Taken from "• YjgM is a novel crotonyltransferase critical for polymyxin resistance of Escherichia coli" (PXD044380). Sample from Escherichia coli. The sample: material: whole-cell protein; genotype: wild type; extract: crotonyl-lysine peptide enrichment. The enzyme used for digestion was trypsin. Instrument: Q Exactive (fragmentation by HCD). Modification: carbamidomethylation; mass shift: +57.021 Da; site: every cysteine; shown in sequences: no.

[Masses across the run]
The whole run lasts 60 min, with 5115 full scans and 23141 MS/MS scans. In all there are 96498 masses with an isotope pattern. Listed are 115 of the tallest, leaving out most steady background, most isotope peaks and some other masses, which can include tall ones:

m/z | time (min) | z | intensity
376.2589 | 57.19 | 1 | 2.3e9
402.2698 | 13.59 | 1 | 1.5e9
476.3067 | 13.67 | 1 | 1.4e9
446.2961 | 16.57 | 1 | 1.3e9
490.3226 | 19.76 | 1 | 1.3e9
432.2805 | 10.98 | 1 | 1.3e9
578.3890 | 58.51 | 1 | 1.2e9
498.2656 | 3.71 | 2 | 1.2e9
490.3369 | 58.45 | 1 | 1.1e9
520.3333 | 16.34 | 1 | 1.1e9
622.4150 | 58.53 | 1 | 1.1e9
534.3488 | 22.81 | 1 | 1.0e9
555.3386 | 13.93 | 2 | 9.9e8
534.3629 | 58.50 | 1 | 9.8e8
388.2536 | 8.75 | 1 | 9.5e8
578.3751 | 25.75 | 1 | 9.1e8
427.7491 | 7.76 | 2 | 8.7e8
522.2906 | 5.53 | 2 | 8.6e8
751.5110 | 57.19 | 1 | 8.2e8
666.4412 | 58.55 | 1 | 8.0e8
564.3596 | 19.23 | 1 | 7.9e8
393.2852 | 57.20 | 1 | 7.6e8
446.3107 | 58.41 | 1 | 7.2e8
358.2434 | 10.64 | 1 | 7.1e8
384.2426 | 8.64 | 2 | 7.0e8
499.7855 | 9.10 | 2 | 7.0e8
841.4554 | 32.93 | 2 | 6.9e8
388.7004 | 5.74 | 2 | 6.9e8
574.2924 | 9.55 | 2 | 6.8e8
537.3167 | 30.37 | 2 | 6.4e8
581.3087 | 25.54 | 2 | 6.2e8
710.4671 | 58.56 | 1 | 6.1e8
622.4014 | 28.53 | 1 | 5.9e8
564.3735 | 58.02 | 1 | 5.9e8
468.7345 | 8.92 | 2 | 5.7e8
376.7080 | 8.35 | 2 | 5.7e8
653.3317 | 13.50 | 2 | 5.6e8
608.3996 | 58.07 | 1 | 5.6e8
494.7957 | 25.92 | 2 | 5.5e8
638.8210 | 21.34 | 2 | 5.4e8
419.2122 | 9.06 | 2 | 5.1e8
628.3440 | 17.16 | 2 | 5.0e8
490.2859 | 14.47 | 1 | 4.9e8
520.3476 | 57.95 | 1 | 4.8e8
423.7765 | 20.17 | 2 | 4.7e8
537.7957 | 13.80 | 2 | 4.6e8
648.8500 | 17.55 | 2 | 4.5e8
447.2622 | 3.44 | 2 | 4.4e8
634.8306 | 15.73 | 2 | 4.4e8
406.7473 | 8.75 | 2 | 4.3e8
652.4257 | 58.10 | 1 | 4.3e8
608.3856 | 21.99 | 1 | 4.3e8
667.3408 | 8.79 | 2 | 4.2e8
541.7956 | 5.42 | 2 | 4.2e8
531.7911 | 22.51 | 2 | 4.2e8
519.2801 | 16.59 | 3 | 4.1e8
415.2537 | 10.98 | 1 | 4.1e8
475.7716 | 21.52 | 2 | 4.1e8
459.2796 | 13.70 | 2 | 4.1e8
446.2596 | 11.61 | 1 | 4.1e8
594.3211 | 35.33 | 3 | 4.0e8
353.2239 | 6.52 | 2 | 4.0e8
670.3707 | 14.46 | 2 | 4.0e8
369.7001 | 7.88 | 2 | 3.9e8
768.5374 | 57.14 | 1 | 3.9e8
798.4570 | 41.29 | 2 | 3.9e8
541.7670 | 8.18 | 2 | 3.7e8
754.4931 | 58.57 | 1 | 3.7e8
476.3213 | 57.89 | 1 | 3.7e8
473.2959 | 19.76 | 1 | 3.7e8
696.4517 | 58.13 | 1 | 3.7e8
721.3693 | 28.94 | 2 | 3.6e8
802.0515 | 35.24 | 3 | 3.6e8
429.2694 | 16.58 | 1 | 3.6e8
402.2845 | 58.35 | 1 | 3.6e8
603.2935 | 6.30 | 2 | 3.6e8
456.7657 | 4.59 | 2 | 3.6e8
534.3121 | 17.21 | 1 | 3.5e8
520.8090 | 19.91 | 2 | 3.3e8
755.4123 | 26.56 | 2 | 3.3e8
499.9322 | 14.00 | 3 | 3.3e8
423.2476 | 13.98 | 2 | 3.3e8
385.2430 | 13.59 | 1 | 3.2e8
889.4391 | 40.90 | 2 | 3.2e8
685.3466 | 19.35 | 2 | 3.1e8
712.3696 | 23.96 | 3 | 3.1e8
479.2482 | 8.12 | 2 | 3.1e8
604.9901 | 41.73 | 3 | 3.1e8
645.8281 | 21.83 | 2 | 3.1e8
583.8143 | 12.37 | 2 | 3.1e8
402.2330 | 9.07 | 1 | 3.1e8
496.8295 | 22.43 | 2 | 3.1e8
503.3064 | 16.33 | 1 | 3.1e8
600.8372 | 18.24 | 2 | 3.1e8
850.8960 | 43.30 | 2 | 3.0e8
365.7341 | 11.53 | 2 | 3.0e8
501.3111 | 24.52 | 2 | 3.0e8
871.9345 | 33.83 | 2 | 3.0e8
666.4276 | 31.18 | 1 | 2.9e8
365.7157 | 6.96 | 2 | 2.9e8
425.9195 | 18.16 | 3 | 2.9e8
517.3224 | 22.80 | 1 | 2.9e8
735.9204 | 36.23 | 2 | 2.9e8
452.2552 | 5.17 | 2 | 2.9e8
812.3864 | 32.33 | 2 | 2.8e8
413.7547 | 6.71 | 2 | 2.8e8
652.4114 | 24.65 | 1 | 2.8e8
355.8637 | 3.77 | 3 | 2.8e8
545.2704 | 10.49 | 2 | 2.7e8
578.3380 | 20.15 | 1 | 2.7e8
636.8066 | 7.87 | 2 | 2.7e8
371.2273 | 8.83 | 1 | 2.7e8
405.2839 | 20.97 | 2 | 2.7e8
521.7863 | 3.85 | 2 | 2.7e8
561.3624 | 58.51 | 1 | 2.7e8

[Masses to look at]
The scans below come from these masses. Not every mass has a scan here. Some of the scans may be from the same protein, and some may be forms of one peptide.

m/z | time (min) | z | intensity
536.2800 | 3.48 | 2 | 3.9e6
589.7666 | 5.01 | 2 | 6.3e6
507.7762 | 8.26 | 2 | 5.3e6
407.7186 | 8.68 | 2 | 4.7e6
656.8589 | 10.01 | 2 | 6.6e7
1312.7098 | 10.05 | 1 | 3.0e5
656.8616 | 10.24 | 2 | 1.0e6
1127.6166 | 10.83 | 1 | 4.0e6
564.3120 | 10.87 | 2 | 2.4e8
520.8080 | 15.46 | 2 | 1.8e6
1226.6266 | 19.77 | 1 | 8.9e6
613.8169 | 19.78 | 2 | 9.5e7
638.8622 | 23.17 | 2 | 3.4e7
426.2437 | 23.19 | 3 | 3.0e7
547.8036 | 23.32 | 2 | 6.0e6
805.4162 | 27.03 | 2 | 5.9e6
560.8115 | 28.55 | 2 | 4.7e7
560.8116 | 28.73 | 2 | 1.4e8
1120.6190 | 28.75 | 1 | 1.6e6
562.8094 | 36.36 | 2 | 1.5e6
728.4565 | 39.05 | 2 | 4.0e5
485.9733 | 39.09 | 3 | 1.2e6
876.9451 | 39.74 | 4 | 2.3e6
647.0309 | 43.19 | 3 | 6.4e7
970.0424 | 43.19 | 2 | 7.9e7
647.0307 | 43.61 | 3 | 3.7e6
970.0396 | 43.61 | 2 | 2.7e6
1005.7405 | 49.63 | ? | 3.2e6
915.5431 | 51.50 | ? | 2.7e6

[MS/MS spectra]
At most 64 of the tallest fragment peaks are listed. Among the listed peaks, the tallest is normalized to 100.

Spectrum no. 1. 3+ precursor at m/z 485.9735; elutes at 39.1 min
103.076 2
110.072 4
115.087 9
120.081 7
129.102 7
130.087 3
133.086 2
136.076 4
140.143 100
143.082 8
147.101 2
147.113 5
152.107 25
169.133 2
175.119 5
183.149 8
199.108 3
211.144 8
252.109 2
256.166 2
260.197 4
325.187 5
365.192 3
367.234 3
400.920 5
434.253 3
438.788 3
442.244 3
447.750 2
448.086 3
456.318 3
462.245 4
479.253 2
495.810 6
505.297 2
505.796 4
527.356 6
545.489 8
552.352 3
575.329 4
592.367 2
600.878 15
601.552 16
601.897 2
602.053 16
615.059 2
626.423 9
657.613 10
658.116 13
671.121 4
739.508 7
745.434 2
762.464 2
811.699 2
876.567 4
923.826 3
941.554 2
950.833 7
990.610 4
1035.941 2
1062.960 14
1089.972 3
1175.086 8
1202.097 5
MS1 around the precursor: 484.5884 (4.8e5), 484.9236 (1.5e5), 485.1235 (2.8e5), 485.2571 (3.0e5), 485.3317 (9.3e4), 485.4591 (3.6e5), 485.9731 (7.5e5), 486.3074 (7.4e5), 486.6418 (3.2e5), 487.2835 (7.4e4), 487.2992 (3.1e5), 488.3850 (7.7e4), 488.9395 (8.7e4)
Leading candidate: AALPLNHLVAK(cr)LK
ID confidence: 0.99
Source protein: Tryptophan synthase alpha chain (trpA, Q8X7B5)
Fragment annotation:
600.878	y10 2+
115.087	a2
626.423	y5
143.082	b2
129.102	y1-H2O
739.508	y6
527.356	y4
495.810	y8 2+
147.113	y1
400.920	y10 3+
325.187	int(PLN)
110.072	imm. H
575.329	int(PLNHL)
876.567	y7
462.245	int(PLNH)
990.610	y8
260.197	y2
130.087	y1-NH3
552.352	y9 2+
438.788	y7 2+
365.192	int(LNH)
456.318	y3
367.234	int(VAK(cr))
592.367	y10-NH3 2+
256.166	b3

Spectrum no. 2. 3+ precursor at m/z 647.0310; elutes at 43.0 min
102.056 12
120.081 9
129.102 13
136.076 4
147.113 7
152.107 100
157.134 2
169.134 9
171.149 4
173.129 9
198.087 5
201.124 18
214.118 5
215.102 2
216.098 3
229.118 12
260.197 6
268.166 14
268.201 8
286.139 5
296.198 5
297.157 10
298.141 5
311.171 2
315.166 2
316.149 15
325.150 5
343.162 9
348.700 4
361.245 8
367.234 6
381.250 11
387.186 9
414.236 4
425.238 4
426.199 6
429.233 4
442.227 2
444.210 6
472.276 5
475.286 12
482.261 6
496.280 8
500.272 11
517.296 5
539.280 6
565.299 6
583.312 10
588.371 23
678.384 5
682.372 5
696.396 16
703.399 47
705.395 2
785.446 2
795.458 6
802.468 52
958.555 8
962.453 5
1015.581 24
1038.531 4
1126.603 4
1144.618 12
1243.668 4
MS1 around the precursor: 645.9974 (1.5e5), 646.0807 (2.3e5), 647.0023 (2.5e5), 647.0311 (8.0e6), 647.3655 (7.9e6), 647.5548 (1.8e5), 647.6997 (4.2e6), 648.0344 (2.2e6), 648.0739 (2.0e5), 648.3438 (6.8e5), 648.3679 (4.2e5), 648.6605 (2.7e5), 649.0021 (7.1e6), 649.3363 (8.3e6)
Leading candidate: LSDLAK(cr)VEGGVVDLNTLK
ID confidence: 0.99
Source protein: Large ribosomal subunit protein uL15 (rplO, P02413)
Fragment annotation:
802.468	y7
703.399	y6
1015.581	y10
588.371	y5
201.124	b2
696.396	b6
316.149	b3
268.166	int(AK(cr))
129.102	y1-H2O
102.056	imm. E
229.118	int(DL)
1144.618	y11
475.286	y4
381.250	int(LAK(cr))
500.272	b5
387.186	int(SDLA)
343.162	int(DLN)
173.129	a2
268.201	int(K(cr)V-CO)
958.555	y9
361.245	y3
147.113	y1
795.458	b7
367.234	int(AK(cr)V)
260.197	y2
444.210	int(DLNT)
482.261	b5-H2O
296.198	int(K(cr)V)
298.141	b3-H2O
472.276	a5
198.087	int(NT-H2O)
286.139	int(VEG)
678.384	b6-H2O
214.118	int(GGV)
429.233	b4
1038.531	b10
348.700	b6 2+
425.238	int(K(cr)VE)
1126.603	y11-H2O
216.098	int(NT)
785.446	y7-NH3
215.102	int(VD)
442.227	int(VDLN)

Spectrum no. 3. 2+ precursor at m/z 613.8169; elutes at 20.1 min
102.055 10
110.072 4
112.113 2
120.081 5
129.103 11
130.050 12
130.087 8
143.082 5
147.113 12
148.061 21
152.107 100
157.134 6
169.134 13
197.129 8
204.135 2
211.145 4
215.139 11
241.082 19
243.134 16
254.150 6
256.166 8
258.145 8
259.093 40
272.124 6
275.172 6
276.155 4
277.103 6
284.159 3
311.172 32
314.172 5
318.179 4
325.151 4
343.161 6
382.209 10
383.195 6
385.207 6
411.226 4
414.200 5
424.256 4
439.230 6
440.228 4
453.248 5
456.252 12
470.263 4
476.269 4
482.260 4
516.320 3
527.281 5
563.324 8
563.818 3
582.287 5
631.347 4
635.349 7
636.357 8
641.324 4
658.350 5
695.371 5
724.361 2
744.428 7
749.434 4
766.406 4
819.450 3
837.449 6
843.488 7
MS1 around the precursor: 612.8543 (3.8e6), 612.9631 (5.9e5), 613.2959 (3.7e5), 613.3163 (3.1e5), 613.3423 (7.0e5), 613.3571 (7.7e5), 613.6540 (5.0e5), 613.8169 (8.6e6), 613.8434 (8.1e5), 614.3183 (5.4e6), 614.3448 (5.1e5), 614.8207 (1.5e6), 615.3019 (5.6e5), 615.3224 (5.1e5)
Leading candidate: AAIEAAGGK(cr)IEE
ID confidence: 0.99
Source protein: Large ribosomal subunit protein uL15 (rplO, P02413)
Fragment annotation:
259.093	y2-H2O
311.172	int(GGK(cr))
148.061	y1
456.252	b5
130.050	y1-H2O
102.055	imm. E
382.209	int(AGGK(cr))
256.166	b3
277.103	y2
837.449	b9
385.207	b4
272.124	int(EAA)
314.172	int(AIE)
143.082	b2
527.281	b6
424.256	int(GGK(cr)I)
641.324	b8

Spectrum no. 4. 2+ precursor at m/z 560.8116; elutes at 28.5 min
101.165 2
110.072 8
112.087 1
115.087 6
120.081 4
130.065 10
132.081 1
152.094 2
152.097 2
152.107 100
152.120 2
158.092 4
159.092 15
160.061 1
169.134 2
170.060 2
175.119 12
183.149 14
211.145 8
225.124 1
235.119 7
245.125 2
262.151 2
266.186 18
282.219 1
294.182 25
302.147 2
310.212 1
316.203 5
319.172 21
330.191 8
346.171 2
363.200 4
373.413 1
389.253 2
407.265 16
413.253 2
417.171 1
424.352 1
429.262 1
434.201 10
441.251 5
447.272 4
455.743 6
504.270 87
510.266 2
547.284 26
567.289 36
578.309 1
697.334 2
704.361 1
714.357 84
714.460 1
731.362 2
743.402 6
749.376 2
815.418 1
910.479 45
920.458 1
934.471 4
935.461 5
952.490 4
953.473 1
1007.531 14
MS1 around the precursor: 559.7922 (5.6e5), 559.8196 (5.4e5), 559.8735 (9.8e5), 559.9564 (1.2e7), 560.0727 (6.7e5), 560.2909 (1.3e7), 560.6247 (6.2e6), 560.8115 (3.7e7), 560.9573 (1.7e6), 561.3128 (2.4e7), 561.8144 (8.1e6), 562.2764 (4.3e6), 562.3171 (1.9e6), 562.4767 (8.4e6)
Leading candidate: LPK(cr)FGFTSR
ID confidence: 0.99
Source protein: Large ribosomal subunit protein uL15 (rplO, P02413)
Fragment annotation:
504.270	y8 2+
714.357	y6
910.479	y7
567.289	y5
294.182	int(PK(cr))
266.186	int(PK(cr)-CO)
407.265	b3
183.149	a2
1007.531	y8
175.119	y1
211.145	b2
455.743	y7 2+
441.251	int(PK(cr)F)
158.092	y1-NH3
120.081	imm. F
363.200	y3
697.334	y6-NH3
262.151	y2
389.253	b3-H2O
245.125	y2-NH3
346.171	y3-NH3
510.266	y4
112.087	imm. R-NH3

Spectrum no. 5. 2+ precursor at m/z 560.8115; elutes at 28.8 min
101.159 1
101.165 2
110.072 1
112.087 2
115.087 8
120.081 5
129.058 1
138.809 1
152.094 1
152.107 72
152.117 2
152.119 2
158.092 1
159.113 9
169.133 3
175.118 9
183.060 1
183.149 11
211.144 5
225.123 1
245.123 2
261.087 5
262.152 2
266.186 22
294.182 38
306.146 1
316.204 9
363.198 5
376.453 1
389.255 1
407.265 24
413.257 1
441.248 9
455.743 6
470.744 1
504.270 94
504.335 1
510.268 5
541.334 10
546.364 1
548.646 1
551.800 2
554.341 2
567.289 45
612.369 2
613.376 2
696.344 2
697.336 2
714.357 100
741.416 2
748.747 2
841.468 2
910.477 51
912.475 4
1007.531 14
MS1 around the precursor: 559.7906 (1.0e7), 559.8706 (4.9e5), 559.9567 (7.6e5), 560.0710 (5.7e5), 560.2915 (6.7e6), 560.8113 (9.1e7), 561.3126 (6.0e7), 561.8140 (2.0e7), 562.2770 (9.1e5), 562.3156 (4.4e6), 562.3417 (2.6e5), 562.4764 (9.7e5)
Same precursor as scan 4 and at about the same time. Recurring here: that scan's y3, y4, y5, y6, y7, y7 2+, y8 and y8 2+.
Leading candidate: LPK(cr)FGFTSR
ID confidence: 0.99
Source protein: Large ribosomal subunit protein uL15 (rplO, P02413)
Fragment annotation:
714.357	y6
504.270	y8 2+
910.477	y7
567.289	y5
294.182	int(PK(cr))
407.265	b3
266.186	int(PK(cr)-CO)
1007.531	y8
183.149	a2
175.118	y1
441.248	int(PK(cr)F)
455.743	y7 2+
211.144	b2
510.268	y4
120.081	imm. F
363.198	y3
245.123	y2-NH3
696.344	y6-H2O
262.152	y2
697.336	y6-NH3
551.800	precursor-H2O 2+
841.468	b7-H2O
112.087	imm. R-NH3
389.255	b3-H2O
158.092	y1-NH3
306.146	int(GFT)

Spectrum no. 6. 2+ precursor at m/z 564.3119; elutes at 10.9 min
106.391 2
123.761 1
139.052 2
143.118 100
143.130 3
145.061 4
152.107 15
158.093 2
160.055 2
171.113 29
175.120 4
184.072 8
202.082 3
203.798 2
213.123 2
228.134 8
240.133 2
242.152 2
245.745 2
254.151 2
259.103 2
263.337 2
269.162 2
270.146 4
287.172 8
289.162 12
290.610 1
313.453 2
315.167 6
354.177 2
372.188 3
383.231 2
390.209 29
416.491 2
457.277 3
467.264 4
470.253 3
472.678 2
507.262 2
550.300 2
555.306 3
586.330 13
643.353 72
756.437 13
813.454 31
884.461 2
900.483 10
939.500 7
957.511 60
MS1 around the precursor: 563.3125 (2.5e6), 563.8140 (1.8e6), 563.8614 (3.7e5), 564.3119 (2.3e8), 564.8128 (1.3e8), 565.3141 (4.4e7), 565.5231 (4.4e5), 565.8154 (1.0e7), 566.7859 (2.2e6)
Leading candidate: GIGSGLGK(cr)TGGR
ID confidence: 0.99
Source protein: Large ribosomal subunit protein uL15 (rplO, P02413)
Fragment annotation:
143.118	a2
643.353	y6
957.511	y10
813.454	y8
390.209	y4
171.113	b2
756.437	y7
586.330	y5
289.162	y3
900.483	y9
228.134	b3
287.172	a4
184.072	int(GSG-H2O)
939.500	y10-H2O
315.167	b4
145.061	int(GS)
467.264	b6-H2O
175.120	y1
555.306	precursor-H2O 2+
372.188	b5
470.253	y10-H2O 2+
202.082	int(GSG)
254.151	int(GK(cr))
354.177	b5-H2O
158.093	y1-NH3

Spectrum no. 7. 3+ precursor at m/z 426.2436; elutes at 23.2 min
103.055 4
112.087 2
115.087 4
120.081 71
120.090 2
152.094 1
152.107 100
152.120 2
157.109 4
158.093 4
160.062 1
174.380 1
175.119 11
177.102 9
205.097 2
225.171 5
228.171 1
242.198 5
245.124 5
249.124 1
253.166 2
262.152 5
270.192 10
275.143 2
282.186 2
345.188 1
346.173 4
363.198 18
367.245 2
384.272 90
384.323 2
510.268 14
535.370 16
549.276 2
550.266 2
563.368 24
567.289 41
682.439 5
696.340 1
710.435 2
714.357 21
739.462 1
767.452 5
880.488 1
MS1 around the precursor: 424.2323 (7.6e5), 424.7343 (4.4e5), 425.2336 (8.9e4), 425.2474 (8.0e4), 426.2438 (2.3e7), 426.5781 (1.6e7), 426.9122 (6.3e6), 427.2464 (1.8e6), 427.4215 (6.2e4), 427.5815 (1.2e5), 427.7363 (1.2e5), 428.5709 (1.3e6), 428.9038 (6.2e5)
Relative to scan 4, the neutral mass is about 156.10 Da heavier. Shared peaks include that scan's y1, y2, y3, y4, y5 and y6. Shifted by that mass: scan 4's b2 to 367.245 (b3 here), b3 to 563.368 (b4 here).
Leading candidate: RLPK(cr)FGFTSR
ID confidence: 0.99
Source protein: Large ribosomal subunit protein uL15 (rplO, P02413)
Fragment annotation:
120.081	imm. F
567.289	y5
563.368	b4
714.357	y6
363.198	y3
535.370	a4
510.268	y4
175.119	y1
270.192	b2
177.102	int(FG-CO)
245.124	y2-NH3
767.452	b6
682.439	a5
262.152	y2
242.198	a2
158.093	y1-NH3
157.109	y1-H2O
346.173	y3-NH3
112.087	imm. R-NH3
282.186	b4 2+
710.435	b5
549.276	y5-H2O
550.266	y5-NH3
205.097	int(FG)
253.166	b2-NH3
275.143	y5-H2O 2+
367.245	b3
739.462	a6
696.340	y6-H2O
345.188	y3-H2O
249.124	int(FT)

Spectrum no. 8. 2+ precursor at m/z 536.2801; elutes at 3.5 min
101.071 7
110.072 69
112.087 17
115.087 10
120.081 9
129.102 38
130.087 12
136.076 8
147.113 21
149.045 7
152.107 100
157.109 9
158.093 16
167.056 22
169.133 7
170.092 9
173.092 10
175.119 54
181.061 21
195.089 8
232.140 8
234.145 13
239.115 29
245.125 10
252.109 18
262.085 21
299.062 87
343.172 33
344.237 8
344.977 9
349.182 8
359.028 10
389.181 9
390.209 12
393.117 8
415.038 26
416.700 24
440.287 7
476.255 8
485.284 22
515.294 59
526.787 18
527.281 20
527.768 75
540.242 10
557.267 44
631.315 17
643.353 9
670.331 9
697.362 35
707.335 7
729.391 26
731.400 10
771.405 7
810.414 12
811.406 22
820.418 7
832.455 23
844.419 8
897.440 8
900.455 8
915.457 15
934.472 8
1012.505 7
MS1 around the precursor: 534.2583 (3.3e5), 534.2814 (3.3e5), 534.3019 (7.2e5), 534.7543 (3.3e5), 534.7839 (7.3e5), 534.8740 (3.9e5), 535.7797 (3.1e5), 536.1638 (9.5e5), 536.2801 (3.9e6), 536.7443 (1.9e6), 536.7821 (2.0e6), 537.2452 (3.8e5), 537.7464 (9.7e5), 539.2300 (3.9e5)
Leading candidate: RADVDGK(cr)SR
ID confidence: 0.99
Source protein: tRNA-specific 2-thiouridylase MnmA (mnmA, Q8X735)
Fragment annotation:
527.768	precursor-NH3 2+
515.294	y4
175.119	y1
557.267	b5
343.172	b3
729.391	y6
527.281	precursor-H2O 2+
112.087	imm. R-NH3
158.093	y1-NH3
915.457	y8
810.414	b7
540.242	b5-NH3
245.125	y2-NH3
157.109	y1-H2O
897.440	b8
844.419	y7

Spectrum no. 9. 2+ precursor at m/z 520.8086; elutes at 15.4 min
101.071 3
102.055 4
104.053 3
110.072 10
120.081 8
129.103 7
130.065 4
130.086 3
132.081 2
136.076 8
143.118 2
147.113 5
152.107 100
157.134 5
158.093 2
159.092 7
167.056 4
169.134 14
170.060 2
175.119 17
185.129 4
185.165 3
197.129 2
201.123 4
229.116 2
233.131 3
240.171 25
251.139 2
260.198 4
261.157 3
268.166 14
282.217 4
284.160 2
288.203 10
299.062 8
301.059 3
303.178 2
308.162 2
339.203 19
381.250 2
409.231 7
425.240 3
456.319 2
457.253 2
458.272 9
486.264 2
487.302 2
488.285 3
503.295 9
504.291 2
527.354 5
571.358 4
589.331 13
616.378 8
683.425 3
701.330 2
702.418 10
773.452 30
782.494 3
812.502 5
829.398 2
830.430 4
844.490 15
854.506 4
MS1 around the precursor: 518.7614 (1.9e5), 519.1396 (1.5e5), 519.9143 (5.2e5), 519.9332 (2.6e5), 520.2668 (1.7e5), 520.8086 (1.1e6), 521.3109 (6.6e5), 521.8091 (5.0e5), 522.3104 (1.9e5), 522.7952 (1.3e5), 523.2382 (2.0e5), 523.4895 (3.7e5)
Leading candidate: K(cr)AAITAEIR
ID confidence: 0.99
Source protein: Large ribosomal subunit protein uL15 (rplO, P02413)
Fragment annotation:
773.452	y7
240.171	a2
339.203	b3
175.119	y1
844.490	y8
169.134	a1
268.166	b2
589.331	y5
288.203	y2
702.418	y6
102.055	imm. E
488.285	y4
425.240	b8-NH3 2+
158.093	y1-NH3
251.139	b2-NH3

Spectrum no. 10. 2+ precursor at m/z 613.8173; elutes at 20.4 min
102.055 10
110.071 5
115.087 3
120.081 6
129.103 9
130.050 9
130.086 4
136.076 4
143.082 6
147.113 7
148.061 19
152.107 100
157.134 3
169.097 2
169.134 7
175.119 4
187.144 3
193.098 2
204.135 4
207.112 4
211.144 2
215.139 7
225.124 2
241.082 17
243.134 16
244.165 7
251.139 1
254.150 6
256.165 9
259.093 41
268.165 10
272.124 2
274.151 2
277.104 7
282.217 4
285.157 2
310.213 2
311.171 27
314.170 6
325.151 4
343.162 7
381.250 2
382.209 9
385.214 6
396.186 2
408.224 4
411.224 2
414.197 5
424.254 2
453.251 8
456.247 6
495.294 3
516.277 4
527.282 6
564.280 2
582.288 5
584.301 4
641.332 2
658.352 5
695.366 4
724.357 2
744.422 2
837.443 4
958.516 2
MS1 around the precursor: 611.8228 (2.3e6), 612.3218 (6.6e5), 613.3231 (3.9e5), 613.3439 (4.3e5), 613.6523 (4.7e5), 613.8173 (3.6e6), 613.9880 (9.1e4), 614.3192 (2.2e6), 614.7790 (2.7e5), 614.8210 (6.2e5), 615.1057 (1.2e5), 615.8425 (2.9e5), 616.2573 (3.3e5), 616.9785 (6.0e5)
The same precursor as scan 3 and at about the same time. The peaks in common include that scan's b3, b4, b5, b6, b8, b9, y1 and y2.
Leading candidate: AAIEAAGGK(cr)IEE
ID confidence: 0.99
Source protein: Large ribosomal subunit protein uL15 (rplO, P02413)
Fragment annotation:
259.093	y2-H2O
311.171	int(GGK(cr))
148.061	y1
102.055	imm. E
256.165	b3
382.209	int(AGGK(cr))
130.050	y1-H2O
277.104	y2
456.247	b5
385.214	b4
143.082	b2
527.282	b6
314.170	int(AIE)
837.443	b9
584.301	b7
115.087	a2
272.124	int(EAA)
424.254	int(GGK(cr)I)
641.332	b8

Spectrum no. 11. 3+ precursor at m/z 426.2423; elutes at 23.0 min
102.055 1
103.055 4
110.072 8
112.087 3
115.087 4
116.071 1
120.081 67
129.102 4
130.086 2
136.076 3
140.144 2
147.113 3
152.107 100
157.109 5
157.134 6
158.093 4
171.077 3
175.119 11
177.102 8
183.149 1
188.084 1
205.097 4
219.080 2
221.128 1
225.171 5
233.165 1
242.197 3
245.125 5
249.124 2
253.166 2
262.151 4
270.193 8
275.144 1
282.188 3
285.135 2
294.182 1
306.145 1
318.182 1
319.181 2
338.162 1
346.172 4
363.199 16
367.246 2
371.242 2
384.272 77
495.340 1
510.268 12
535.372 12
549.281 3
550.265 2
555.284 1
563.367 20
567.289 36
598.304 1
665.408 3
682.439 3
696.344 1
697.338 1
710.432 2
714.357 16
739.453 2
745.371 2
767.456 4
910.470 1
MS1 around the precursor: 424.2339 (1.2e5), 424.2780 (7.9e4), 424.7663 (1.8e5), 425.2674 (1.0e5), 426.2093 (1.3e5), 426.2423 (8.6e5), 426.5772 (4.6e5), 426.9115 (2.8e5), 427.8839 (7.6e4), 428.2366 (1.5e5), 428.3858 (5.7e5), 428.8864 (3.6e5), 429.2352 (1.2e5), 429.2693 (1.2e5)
The same precursor as scan 7 and at about the same time. Recurring here: scan 7's b5, b6, y1, y2, y3, y4, y5 and y6.
Leading candidate: RLPK(cr)FGFTSR
ID confidence: 0.99
Source protein: Large ribosomal subunit protein uL15 (rplO, P02413)
Fragment annotation:
120.081	imm. F
567.289	y5
563.367	b4
714.357	y6
363.199	y3
510.268	y4
535.372	a4
175.119	y1
270.193	b2
177.102	int(FG-CO)
157.109	y1-H2O
245.125	y2-NH3
262.151	y2
767.456	b6
158.093	y1-NH3
205.097	int(FG)
346.172	y3-NH3
282.188	b4 2+
682.439	a5
242.197	a2
112.087	imm. R-NH3
549.281	y5-H2O
253.166	b2-NH3
367.246	b3
550.265	y5-NH3
710.432	b5
249.124	int(FT)
275.144	y5-H2O 2+
910.470	y7
221.128	int(FT-CO)
306.145	int(GFT)
696.344	y6-H2O
294.182	int(PK(cr))

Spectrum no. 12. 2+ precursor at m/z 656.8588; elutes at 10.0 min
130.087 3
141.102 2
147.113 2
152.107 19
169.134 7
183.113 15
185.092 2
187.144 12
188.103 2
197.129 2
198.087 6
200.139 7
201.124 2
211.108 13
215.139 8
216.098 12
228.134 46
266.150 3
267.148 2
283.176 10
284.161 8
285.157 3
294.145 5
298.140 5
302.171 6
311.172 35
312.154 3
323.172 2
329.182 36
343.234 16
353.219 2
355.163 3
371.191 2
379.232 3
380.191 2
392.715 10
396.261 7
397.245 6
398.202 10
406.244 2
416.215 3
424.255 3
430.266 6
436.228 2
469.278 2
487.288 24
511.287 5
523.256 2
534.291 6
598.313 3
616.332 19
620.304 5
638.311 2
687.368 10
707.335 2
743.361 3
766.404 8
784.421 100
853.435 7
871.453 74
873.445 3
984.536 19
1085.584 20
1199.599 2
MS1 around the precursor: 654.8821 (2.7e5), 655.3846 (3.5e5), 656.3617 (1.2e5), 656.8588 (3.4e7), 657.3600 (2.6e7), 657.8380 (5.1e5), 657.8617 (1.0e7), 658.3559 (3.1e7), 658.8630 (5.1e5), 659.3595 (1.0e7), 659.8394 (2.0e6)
Leading candidate: LNTLSPAEGSK(cr)K
ID confidence: 0.95
Next best: LNTLSPAEGSKK(cr) (0.05)
Source protein: Large ribosomal subunit protein uL15 (rplO, P02413)
Fragment annotation, assuming the first:
784.421	y7
871.453	y8
228.134	b2
329.182	b3
311.172	b3-H2O
487.288	y4
1085.584	y10
984.536	y9
616.332	y5
343.234	y2
183.113	int(LS-H2O)
211.108	b2-NH3
216.098	int(NT)
187.144	int(TL-CO)
687.368	y6
392.715	y7 2+
284.161	int(SK(cr))
766.404	y7-H2O
215.139	int(TL)
200.139	a2
853.435	y8-H2O
430.266	y3
534.291	y10-H2O 2+
198.087	int(NT-H2O)
302.171	int(TLS)
298.140	int(PAE)
511.287	b5-H2O
130.087	y1-NH3
312.154	b3-NH3
416.215	int(NTLS)
424.255	b4-H2O
266.150	int(SK(cr)-H2O)
355.163	int(PAEG)
197.129	int(TL-H2O)
436.228	y8 2+
147.113	y1
188.103	int(NT-CO)
638.311	int(PAEGSK(cr))
201.124	int(LS)
185.092	int(SP)
469.278	y4-H2O

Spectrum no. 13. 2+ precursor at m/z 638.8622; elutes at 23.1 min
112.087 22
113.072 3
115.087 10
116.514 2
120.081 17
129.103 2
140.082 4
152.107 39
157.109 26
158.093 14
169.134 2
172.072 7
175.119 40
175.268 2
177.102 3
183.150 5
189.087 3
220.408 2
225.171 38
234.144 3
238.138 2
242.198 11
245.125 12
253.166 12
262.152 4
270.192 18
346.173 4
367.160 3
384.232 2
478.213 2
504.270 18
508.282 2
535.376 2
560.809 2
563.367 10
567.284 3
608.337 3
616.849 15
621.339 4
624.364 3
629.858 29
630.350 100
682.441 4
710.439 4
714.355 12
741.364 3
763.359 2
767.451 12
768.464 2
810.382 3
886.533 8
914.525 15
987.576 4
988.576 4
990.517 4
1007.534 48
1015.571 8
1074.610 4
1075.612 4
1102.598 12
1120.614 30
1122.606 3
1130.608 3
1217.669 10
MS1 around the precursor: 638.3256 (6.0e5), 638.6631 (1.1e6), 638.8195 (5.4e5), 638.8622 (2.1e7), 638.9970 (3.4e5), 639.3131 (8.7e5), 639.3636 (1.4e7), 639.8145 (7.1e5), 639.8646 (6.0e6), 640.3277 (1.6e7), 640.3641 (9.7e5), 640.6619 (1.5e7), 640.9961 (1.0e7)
Same neutral mass as scan 7, at another charge and at about the same time. Recurring here: that scan's b2, b4, b5, b6, y1, y2, y5 and y6.
Leading candidate: RLPK(cr)FGFTSR
ID confidence: 0.99
Source protein: Large ribosomal subunit protein uL15 (rplO, P02413)
Fragment annotation:
630.350	precursor-NH3 2+
1007.534	y8
175.119	y1
1120.614	y9
629.858	precursor-H2O 2+
157.109	y1-H2O
112.087	imm. R-NH3
270.192	b2
504.270	y8 2+
120.081	imm. F
914.525	b7
158.093	y1-NH3
1102.598	b9
714.355	y6
245.125	y2-NH3
253.166	b2-NH3
767.451	b6
242.198	a2
563.367	b4
1015.571	b8
886.533	a7
988.576	a8 M+1
346.173	y3-NH3
710.439	b5
1075.612	a9 M+1
987.576	a8
262.152	y2
990.517	y8-NH3
1074.610	a9
682.441	a5
567.284	y5
189.087	int(TS)
384.232	b6 2+
535.376	a4
508.282	b8 2+
560.809	y9 2+

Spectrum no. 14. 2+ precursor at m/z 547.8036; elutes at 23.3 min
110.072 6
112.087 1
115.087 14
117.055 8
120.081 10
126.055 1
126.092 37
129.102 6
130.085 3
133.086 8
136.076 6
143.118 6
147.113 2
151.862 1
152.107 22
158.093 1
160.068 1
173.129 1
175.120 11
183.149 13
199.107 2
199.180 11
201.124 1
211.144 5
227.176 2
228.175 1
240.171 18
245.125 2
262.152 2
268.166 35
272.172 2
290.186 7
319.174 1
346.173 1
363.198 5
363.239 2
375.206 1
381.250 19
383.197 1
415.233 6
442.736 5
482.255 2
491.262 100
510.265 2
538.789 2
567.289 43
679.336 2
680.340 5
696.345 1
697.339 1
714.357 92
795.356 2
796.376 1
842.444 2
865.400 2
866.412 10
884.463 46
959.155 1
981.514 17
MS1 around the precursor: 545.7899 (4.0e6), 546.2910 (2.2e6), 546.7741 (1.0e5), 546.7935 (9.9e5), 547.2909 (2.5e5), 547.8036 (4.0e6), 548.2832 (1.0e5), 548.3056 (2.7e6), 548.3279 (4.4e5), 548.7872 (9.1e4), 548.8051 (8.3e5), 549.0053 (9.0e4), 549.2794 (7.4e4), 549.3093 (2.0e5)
Relative to scan 5, this peptide measures about 26.02 Da lighter. The peaks in common include that scan's b2, y1, y2, y3, y4, y5 and y6. Shifted by that mass, divided by the ion's charge: that scan's b3 to 381.250, y7 to 884.463, y7 2+ to 442.736, y8 to 981.514, y8 2+ to 491.262.
Leading candidate: LPK(ac)FGFTSR
ID confidence: 0.90
Source protein: Large ribosomal subunit protein uL15 (rplO, P02413)
Fragment annotation:
491.262	y8 2+
714.357	y6
884.463	y7
567.289	y5
126.092	imm. K(ac)-NH3
268.166	int(PK(ac))
381.250	b3
240.171	int(PK(ac)-CO)
981.514	y8
183.149	a2
175.120	y1
120.081	imm. F
143.118	imm. K(ac)
415.233	int(PK(ac)F)
442.736	y7 2+
363.198	y3
211.144	b2
363.239	b3-H2O
262.152	y2
510.265	y4
482.255	y8-H2O 2+
245.125	y2-NH3
158.093	y1-NH3
696.345	y6-H2O
346.173	y3-NH3
112.087	imm. R-NH3

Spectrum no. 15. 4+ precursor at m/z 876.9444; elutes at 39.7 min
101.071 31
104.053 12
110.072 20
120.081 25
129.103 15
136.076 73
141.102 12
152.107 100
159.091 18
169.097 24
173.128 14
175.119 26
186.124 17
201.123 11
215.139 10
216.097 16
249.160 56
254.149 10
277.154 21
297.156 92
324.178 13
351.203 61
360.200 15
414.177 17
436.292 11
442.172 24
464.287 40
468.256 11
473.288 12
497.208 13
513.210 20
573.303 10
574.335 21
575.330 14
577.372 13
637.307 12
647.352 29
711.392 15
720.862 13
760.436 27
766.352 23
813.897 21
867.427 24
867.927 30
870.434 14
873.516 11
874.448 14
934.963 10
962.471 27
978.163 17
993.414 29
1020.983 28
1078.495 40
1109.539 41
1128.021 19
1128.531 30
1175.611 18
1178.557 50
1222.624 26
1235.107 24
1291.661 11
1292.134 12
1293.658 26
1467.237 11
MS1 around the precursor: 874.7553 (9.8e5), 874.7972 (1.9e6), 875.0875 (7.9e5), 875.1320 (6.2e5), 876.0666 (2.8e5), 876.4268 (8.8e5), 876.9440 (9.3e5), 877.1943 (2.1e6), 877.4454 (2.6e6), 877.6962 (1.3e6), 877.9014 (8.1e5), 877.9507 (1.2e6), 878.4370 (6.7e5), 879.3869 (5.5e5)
Leading candidate: YLPAQPGK(cr)IITVDGDEIGEHQGLMYHTLGQR
ID confidence: 0.99
Source protein: tRNA-specific 2-thiouridylase MnmA (mnmA, Q8X735)
Fragment annotation:
297.156	int(PAQ)
136.076	imm. Y
351.203	int(PGK(cr))
249.160	a2
1178.557	y21 2+
1078.495	y19 2+
464.287	int(PGK(cr)I)
101.071	imm. Q
1128.531	y20 2+ M+1
647.352	int(PAQPGK(cr))
1020.983	y18 2+
175.119	y1
1235.107	y22 2+
813.897	y14 2+
574.335	y5
277.154	b2
110.072	imm. H
1128.021	y20 2+
1175.611	y10
978.163	y26 3+
711.392	y6
360.200	y3
575.330	b10 2+
874.448	y7
870.434	y15 2+
577.372	int(PGK(cr)II)
720.862	y12 2+
473.288	y4
104.053	imm. M
1291.661	y23 2+
934.963	y16 2+
573.303	b5

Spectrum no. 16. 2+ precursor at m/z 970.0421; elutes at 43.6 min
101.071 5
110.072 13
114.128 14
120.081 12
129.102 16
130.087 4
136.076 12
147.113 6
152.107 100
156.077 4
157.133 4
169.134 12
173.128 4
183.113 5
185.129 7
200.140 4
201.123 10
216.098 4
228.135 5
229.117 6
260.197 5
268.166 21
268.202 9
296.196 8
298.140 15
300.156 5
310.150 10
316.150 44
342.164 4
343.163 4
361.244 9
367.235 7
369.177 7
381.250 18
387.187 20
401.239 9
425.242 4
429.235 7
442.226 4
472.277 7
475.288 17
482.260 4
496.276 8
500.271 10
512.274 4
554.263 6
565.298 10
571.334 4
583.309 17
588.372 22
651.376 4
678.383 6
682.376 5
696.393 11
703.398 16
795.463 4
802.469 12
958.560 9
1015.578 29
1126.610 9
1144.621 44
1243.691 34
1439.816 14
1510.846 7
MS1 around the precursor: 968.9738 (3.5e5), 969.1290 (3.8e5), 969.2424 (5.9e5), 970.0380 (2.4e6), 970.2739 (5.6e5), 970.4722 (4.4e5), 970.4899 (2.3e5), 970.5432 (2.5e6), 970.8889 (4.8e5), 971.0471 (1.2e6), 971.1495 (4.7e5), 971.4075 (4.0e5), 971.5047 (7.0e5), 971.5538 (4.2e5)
Same neutral mass as scan 2, in a different charge state. Recurring here: scan 2's y3, y4, y5, y6, y7, y9, y10 and y11.
Leading candidate: LSDLAK(cr)VEGGVVDLNTLK
ID confidence: 0.99
Source protein: Large ribosomal subunit protein uL15 (rplO, P02413)
Fragment annotation:
316.150	b3
1144.621	y11
1243.691	y12
1015.578	y10
588.372	y5
268.166	int(AK(cr))
387.187	int(SDLA)
381.250	int(LAK(cr))
475.288	y4
703.398	y6
129.102	y1-H2O
298.140	b3-H2O
1439.816	y13
802.469	y7
696.393	b6
500.271	b5
201.123	b2
401.239	a4
268.202	int(K(cr)V-CO)
958.560	y9
1126.610	y11-H2O
361.244	y3
496.276	int(DLAK(cr))
296.196	int(K(cr)V)
185.129	int(LA)
1510.846	y14
472.277	a5
367.235	int(AK(cr)V)
429.235	b4
229.117	int(DL)
147.113	y1
678.383	b6-H2O
260.197	y2
228.135	int(LN)
300.156	int(DLA)
183.113	b2-H2O
216.098	int(NT)
130.087	y1-NH3
343.163	int(DLN)
482.260	b5-H2O
200.140	int(LN-CO)
173.128	a2
157.133	int(LA-CO)
795.463	b7
425.242	int(K(cr)VE)

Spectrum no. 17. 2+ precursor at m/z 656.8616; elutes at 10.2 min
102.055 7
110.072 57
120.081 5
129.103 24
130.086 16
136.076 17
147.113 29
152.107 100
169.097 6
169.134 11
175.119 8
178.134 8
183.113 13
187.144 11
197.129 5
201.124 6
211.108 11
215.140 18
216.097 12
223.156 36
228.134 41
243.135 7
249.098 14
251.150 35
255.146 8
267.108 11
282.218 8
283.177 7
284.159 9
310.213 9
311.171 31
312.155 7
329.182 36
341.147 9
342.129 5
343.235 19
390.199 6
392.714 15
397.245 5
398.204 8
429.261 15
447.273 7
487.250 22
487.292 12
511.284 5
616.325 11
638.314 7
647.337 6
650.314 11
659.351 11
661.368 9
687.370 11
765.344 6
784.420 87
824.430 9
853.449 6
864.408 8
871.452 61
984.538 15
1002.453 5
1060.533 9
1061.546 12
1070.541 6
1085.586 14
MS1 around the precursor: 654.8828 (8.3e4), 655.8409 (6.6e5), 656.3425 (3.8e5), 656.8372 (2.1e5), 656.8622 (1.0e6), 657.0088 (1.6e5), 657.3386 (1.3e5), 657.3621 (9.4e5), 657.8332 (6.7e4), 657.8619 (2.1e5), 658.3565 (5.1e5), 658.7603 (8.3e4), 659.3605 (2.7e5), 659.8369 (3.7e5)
Same precursor as scan 12 and at about the same time. Shared peaks include that scan's y4, y5, y6, y7, y7 2+, y8, y9 and y10.
Leading candidate: LNTLSPAEGSK(cr)K
ID confidence: 0.99
Source protein: Large ribosomal subunit protein uL15 (rplO, P02413)
Fragment annotation:
784.420	y7
871.452	y8
228.134	b2
329.182	b3
311.171	b3-H2O
147.113	y1
129.103	y1-H2O
343.235	y2
215.140	int(TL)
130.086	y1-NH3
392.714	y7 2+
984.538	y9
1085.586	y10
183.113	int(LS-H2O)
216.097	int(NT)
487.292	y4
616.325	y5
187.144	int(TL-CO)
211.108	b2-NH3
687.370	y6
284.159	int(SK(cr))
638.314	int(PAEGSK(cr))
312.155	b3-NH3
102.055	imm. E
853.449	y8-H2O
201.124	int(LS)
169.097	int(PA)
511.284	b5-H2O
197.129	int(TL-H2O)

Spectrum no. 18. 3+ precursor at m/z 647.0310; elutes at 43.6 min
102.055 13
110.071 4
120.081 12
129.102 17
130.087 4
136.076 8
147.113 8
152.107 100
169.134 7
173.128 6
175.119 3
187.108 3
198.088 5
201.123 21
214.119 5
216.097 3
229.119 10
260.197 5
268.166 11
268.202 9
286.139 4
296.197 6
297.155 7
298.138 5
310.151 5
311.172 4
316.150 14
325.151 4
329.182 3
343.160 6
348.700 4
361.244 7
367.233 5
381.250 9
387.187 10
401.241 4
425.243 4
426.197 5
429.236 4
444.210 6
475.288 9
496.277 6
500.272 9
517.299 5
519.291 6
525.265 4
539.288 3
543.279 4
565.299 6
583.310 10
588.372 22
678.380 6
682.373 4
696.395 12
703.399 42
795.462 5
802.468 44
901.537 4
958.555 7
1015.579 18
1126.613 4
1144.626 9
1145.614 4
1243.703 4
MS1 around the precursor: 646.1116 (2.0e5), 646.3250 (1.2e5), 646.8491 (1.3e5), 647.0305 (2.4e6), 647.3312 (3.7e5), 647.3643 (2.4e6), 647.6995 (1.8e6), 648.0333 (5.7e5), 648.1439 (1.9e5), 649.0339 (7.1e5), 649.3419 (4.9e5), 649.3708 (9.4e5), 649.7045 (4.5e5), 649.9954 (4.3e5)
Same precursor as scan 2. Shared peaks include that scan's y3, y4, y5, y6, y7, y9, y10 and y11.
Leading candidate: LSDLAK(cr)VEGGVVDLNTLK
ID confidence: 0.99
Source protein: Large ribosomal subunit protein uL15 (rplO, P02413)
Fragment annotation:
802.468	y7
703.399	y6
588.372	y5
201.123	b2
1015.579	y10
129.102	y1-H2O
316.150	b3
102.055	imm. E
696.395	b6
268.166	int(AK(cr))
229.119	int(DL)
387.187	int(SDLA)
475.288	y4
381.250	int(LAK(cr))
1144.626	y11
268.202	int(K(cr)V-CO)
500.272	b5
147.113	y1
361.244	y3
958.555	y9
444.210	int(DLNT)
678.380	b6-H2O
296.197	int(K(cr)V)
343.160	int(DLN)
496.277	int(DLAK(cr))
173.128	a2
260.197	y2
214.119	int(GGV)
795.462	b7
198.088	int(NT-H2O)
298.138	b3-H2O
367.233	int(AK(cr)V)
429.236	b4
130.087	y1-NH3
348.700	b6 2+
1126.613	y11-H2O
286.139	int(VEG)
311.172	int(LNT-H2O)
901.537	y8
425.243	int(K(cr)VE)
401.241	a4
329.182	int(LNT)
216.097	int(NT)

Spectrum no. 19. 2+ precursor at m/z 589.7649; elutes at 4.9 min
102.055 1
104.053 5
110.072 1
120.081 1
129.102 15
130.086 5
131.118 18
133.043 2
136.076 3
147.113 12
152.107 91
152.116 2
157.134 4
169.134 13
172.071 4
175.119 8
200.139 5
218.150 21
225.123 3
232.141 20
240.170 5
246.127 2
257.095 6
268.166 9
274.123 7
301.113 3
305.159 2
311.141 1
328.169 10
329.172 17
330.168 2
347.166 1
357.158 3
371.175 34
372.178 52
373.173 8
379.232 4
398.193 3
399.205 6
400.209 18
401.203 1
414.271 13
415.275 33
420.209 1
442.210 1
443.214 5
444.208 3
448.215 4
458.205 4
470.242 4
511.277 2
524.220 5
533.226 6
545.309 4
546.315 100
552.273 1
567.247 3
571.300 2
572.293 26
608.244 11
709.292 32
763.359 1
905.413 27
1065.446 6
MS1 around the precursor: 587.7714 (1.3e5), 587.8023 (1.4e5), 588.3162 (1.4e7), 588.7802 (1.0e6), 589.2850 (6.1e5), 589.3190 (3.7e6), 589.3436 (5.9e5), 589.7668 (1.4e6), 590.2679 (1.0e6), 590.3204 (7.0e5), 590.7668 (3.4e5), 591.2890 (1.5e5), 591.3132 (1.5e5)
Leading candidate: LCK(cr)TCTDGR
ID confidence: 0.90
Source protein: Protein YchN (ychN, P0AB53)
Fragment annotation:
709.292	y6
905.413	y7
232.141	y2
608.244	y5
175.119	y1
274.123	b2
533.226	y8 2+
1065.446	y8
524.220	y8-H2O 2+
448.215	y4
470.242	b3
444.208	y7-H2O 2+
357.158	b5-H2O 2+
246.127	a2
133.043	imm. C(cam)
347.166	y3

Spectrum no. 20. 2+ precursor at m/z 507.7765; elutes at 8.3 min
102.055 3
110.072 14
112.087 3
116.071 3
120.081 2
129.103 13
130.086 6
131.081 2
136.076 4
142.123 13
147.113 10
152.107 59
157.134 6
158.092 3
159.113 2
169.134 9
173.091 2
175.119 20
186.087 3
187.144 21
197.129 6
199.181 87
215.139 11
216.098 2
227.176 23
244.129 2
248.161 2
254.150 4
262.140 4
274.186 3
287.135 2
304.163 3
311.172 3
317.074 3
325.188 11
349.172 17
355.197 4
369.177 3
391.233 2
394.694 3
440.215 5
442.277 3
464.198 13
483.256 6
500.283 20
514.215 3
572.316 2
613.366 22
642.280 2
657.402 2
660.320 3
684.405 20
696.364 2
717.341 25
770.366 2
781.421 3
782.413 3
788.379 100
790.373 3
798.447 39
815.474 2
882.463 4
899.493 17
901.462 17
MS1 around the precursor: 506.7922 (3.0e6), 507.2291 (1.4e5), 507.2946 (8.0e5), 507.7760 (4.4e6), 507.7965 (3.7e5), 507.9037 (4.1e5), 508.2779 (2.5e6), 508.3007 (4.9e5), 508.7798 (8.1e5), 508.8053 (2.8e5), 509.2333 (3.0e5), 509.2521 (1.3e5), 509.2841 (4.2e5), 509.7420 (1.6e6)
Leading candidate: LLAGK(cr)DSDK
ID confidence: 0.99
Source protein: Phosphate-specific transport system accessory protein PhoU (phoU, P0A9K7)
Fragment annotation:
788.379	y7
199.181	a2
717.341	y6
227.176	b2
349.172	y3
901.462	y8
464.198	y4
129.103	y1-H2O
325.188	int(AGK(cr))
147.113	y1
130.086	y1-NH3
440.215	int(AGK(cr)D)
254.150	int(GK(cr))
262.140	y2
369.177	int(GK(cr)D)
660.320	y5
394.694	y7 2+
514.215	int(K(cr)DSD)
770.366	y7-H2O
244.129	y2-H2O

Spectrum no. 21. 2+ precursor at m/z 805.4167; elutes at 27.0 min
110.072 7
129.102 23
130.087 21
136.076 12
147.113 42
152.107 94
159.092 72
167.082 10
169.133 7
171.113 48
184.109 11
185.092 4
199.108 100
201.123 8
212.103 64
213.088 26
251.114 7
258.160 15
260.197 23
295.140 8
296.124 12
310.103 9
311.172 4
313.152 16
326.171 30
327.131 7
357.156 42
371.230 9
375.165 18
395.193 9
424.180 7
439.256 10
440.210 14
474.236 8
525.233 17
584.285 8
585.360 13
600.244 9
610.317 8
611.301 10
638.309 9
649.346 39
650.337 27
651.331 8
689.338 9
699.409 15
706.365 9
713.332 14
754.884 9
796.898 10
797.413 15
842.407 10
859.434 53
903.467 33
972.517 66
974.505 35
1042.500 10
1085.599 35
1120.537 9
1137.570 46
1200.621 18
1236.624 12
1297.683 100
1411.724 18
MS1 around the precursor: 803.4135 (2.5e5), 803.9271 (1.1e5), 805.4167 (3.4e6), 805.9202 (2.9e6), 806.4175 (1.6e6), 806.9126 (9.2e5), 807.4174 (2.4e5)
Leading candidate: TPNPDILCNK(cr)EIK
ID confidence: 0.99
Source protein: tRNA-specific 2-thiouridylase MnmA (mnmA, Q8X735)
Fragment annotation:
199.108	b2
1297.683	y10
972.517	y7
212.103	int(PN)
859.434	y6
171.113	a2
147.113	y1
649.346	y10 2+
1085.599	y8
326.171	int(K(cr)E)
213.088	int(PD)
129.102	y1-H2O
260.197	y2
130.087	y1-NH3
1200.621	y9
1411.724	y11
525.233	b5
313.152	b3
699.409	y5
440.210	int(NK(cr)E)
713.332	int(PDILCN)
585.360	y4
296.124	b3-NH3
184.109	int(PN-CO)
842.407	y6-NH3
439.256	int(K(cr)EI)
796.898	precursor-NH3 2+
611.301	b10 2+
706.365	y11 2+
371.230	y3-H2O
600.244	int(CNK(cr)E)
638.309	b6
295.140	b3-H2O
610.317	a6
584.285	int(LCNK(cr))
424.180	int(PNPD)
327.131	int(NPD)
311.172	int(NK(cr))
185.092	int(PD-CO)

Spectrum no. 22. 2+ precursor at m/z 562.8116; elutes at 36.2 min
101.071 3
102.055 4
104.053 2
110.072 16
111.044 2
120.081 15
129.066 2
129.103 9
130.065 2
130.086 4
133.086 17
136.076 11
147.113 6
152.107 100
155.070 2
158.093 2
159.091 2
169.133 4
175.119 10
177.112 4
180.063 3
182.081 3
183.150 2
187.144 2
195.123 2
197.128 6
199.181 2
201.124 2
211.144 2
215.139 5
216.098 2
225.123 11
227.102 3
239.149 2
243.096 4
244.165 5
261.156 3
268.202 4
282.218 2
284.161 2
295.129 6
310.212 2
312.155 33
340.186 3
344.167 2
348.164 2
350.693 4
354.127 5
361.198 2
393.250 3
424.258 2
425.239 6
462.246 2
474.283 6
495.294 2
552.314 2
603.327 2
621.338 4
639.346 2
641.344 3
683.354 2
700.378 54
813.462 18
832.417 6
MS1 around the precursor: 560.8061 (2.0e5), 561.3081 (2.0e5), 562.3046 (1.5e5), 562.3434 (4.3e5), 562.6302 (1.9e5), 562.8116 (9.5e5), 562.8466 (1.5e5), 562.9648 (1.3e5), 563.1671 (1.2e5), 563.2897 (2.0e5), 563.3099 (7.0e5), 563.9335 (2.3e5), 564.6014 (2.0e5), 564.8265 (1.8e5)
Leading candidate: DK(cr)LPELWR
ID confidence: 0.99
Source protein: DNA-binding transcriptional repressor RacR (racR, P76062)
Fragment annotation:
700.378	y5
312.155	b2
813.462	y6
175.119	y1
425.239	b3
474.283	y3
295.129	b2-NH3
102.055	imm. E
350.693	y5 2+
340.186	int(LPE)
683.354	y5-NH3
361.198	y2
159.091	imm. W
603.327	y4
284.161	a2
158.093	y1-NH3

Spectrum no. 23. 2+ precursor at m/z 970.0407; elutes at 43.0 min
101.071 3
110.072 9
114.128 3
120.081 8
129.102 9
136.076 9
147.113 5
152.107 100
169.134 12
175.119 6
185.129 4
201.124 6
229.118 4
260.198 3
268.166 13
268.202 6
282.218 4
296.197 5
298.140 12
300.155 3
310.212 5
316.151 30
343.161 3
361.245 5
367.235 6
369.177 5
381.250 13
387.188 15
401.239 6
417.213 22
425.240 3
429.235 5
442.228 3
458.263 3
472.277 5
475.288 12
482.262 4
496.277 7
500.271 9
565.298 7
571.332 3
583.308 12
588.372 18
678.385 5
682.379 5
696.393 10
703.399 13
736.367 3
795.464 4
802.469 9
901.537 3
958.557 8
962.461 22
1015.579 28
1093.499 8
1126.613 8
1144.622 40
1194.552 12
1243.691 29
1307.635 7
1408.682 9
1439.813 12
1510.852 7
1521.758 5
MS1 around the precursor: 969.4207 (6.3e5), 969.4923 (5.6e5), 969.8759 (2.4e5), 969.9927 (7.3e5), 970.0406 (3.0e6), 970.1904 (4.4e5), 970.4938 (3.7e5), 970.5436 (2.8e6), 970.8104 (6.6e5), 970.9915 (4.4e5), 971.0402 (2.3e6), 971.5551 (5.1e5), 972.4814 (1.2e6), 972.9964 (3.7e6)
The same precursor as scan 16. Shared peaks include scan 16's y6, y7, y9, y10, y11, y12, y13 and y14.
Leading candidate: LSDLAK(cr)VEGGVVDLNTLK
ID confidence: 0.99
Source protein: Large ribosomal subunit protein uL15 (rplO, P02413)
Fragment annotation:
1144.622	y11
316.151	b3
1243.691	y12
1015.579	y10
588.372	y5
387.188	int(SDLA)
268.166	int(AK(cr))
381.250	int(LAK(cr))
703.399	y6
475.288	y4
298.140	b3-H2O
1439.813	y13
696.393	b6
802.469	y7
129.102	y1-H2O
500.271	b5
1126.613	y11-H2O
958.557	y9
1510.852	y14
496.277	int(DLAK(cr))
201.124	b2
367.235	int(AK(cr)V)
268.202	int(K(cr)V-CO)
401.239	a4
296.197	int(K(cr)V)
361.245	y3
429.235	b4
678.385	b6-H2O
147.113	y1
472.277	a5
185.129	int(LA)
795.464	b7
482.262	b5-H2O
229.118	int(DL)
260.198	y2
425.240	int(K(cr)VE)
300.155	int(DLA)
442.228	int(VDLN)
343.161	int(DLN)
901.537	y8
458.263	y4-NH3

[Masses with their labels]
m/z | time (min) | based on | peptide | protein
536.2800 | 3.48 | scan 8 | RADVDGK(cr)SR | mnmA
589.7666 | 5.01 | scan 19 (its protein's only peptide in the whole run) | LCK(cr)TCTDGR | ychN (rests on one peptide)
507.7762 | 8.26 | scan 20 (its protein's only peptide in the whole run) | LLAGK(cr)DSDK | phoU (rests on one peptide)
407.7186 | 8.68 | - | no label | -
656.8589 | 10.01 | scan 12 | LNTLSPAEGSK(cr)K (site uncertain) | rplO
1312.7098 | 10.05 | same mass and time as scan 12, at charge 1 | LNTLSPAEGSK(cr)K (site uncertain) | rplO
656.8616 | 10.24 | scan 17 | LNTLSPAEGSK(cr)K | rplO
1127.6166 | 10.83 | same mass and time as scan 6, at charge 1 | GIGSGLGK(cr)TGGR | rplO
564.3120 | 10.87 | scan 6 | GIGSGLGK(cr)TGGR | rplO
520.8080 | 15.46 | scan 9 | K(cr)AAITAEIR | rplO
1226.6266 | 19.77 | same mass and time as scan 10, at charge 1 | AAIEAAGGK(cr)IEE | rplO
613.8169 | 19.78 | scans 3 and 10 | AAIEAAGGK(cr)IEE | rplO
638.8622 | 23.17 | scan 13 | RLPK(cr)FGFTSR | rplO
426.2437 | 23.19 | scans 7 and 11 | RLPK(cr)FGFTSR | rplO
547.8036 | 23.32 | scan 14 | LPK(ac)FGFTSR | rplO
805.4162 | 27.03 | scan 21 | TPNPDILCNK(cr)EIK | mnmA
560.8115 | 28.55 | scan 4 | LPK(cr)FGFTSR | rplO
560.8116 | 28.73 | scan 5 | LPK(cr)FGFTSR | rplO
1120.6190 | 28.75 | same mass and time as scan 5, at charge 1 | LPK(cr)FGFTSR | rplO
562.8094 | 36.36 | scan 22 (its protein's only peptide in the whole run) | DK(cr)LPELWR | racR (rests on one peptide)
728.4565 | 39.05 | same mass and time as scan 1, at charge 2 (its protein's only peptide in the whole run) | AALPLNHLVAK(cr)LK | trpA (rests on one peptide)
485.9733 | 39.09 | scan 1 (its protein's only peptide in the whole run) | AALPLNHLVAK(cr)LK | trpA (rests on one peptide)
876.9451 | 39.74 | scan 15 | YLPAQPGK(cr)IITVDGDEIGEHQGLMYHTLGQR | mnmA
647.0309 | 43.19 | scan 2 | LSDLAK(cr)VEGGVVDLNTLK | rplO
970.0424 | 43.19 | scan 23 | LSDLAK(cr)VEGGVVDLNTLK | rplO
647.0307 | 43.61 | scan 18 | LSDLAK(cr)VEGGVVDLNTLK | rplO
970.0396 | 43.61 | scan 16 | LSDLAK(cr)VEGGVVDLNTLK | rplO
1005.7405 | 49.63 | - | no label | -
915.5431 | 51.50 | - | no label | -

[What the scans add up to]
- Scans 2, 3, 4, 5, 6, 7, 9, 10, 11, 12, 13, 14, 16, 17, 18 and 23: 7 peptides of Large ribosomal subunit protein uL15 (rplO, P02413). These scans cover residues 3-14, 22-33, 60-96 and 133-144 of its 144 residues.
- Scans 8, 15 and 21: 3 peptides of tRNA-specific 2-thiouridylase MnmA (mnmA, Q8X735). These scans cover residues 95-107, 132-140 and 213-243 of its 368 residues.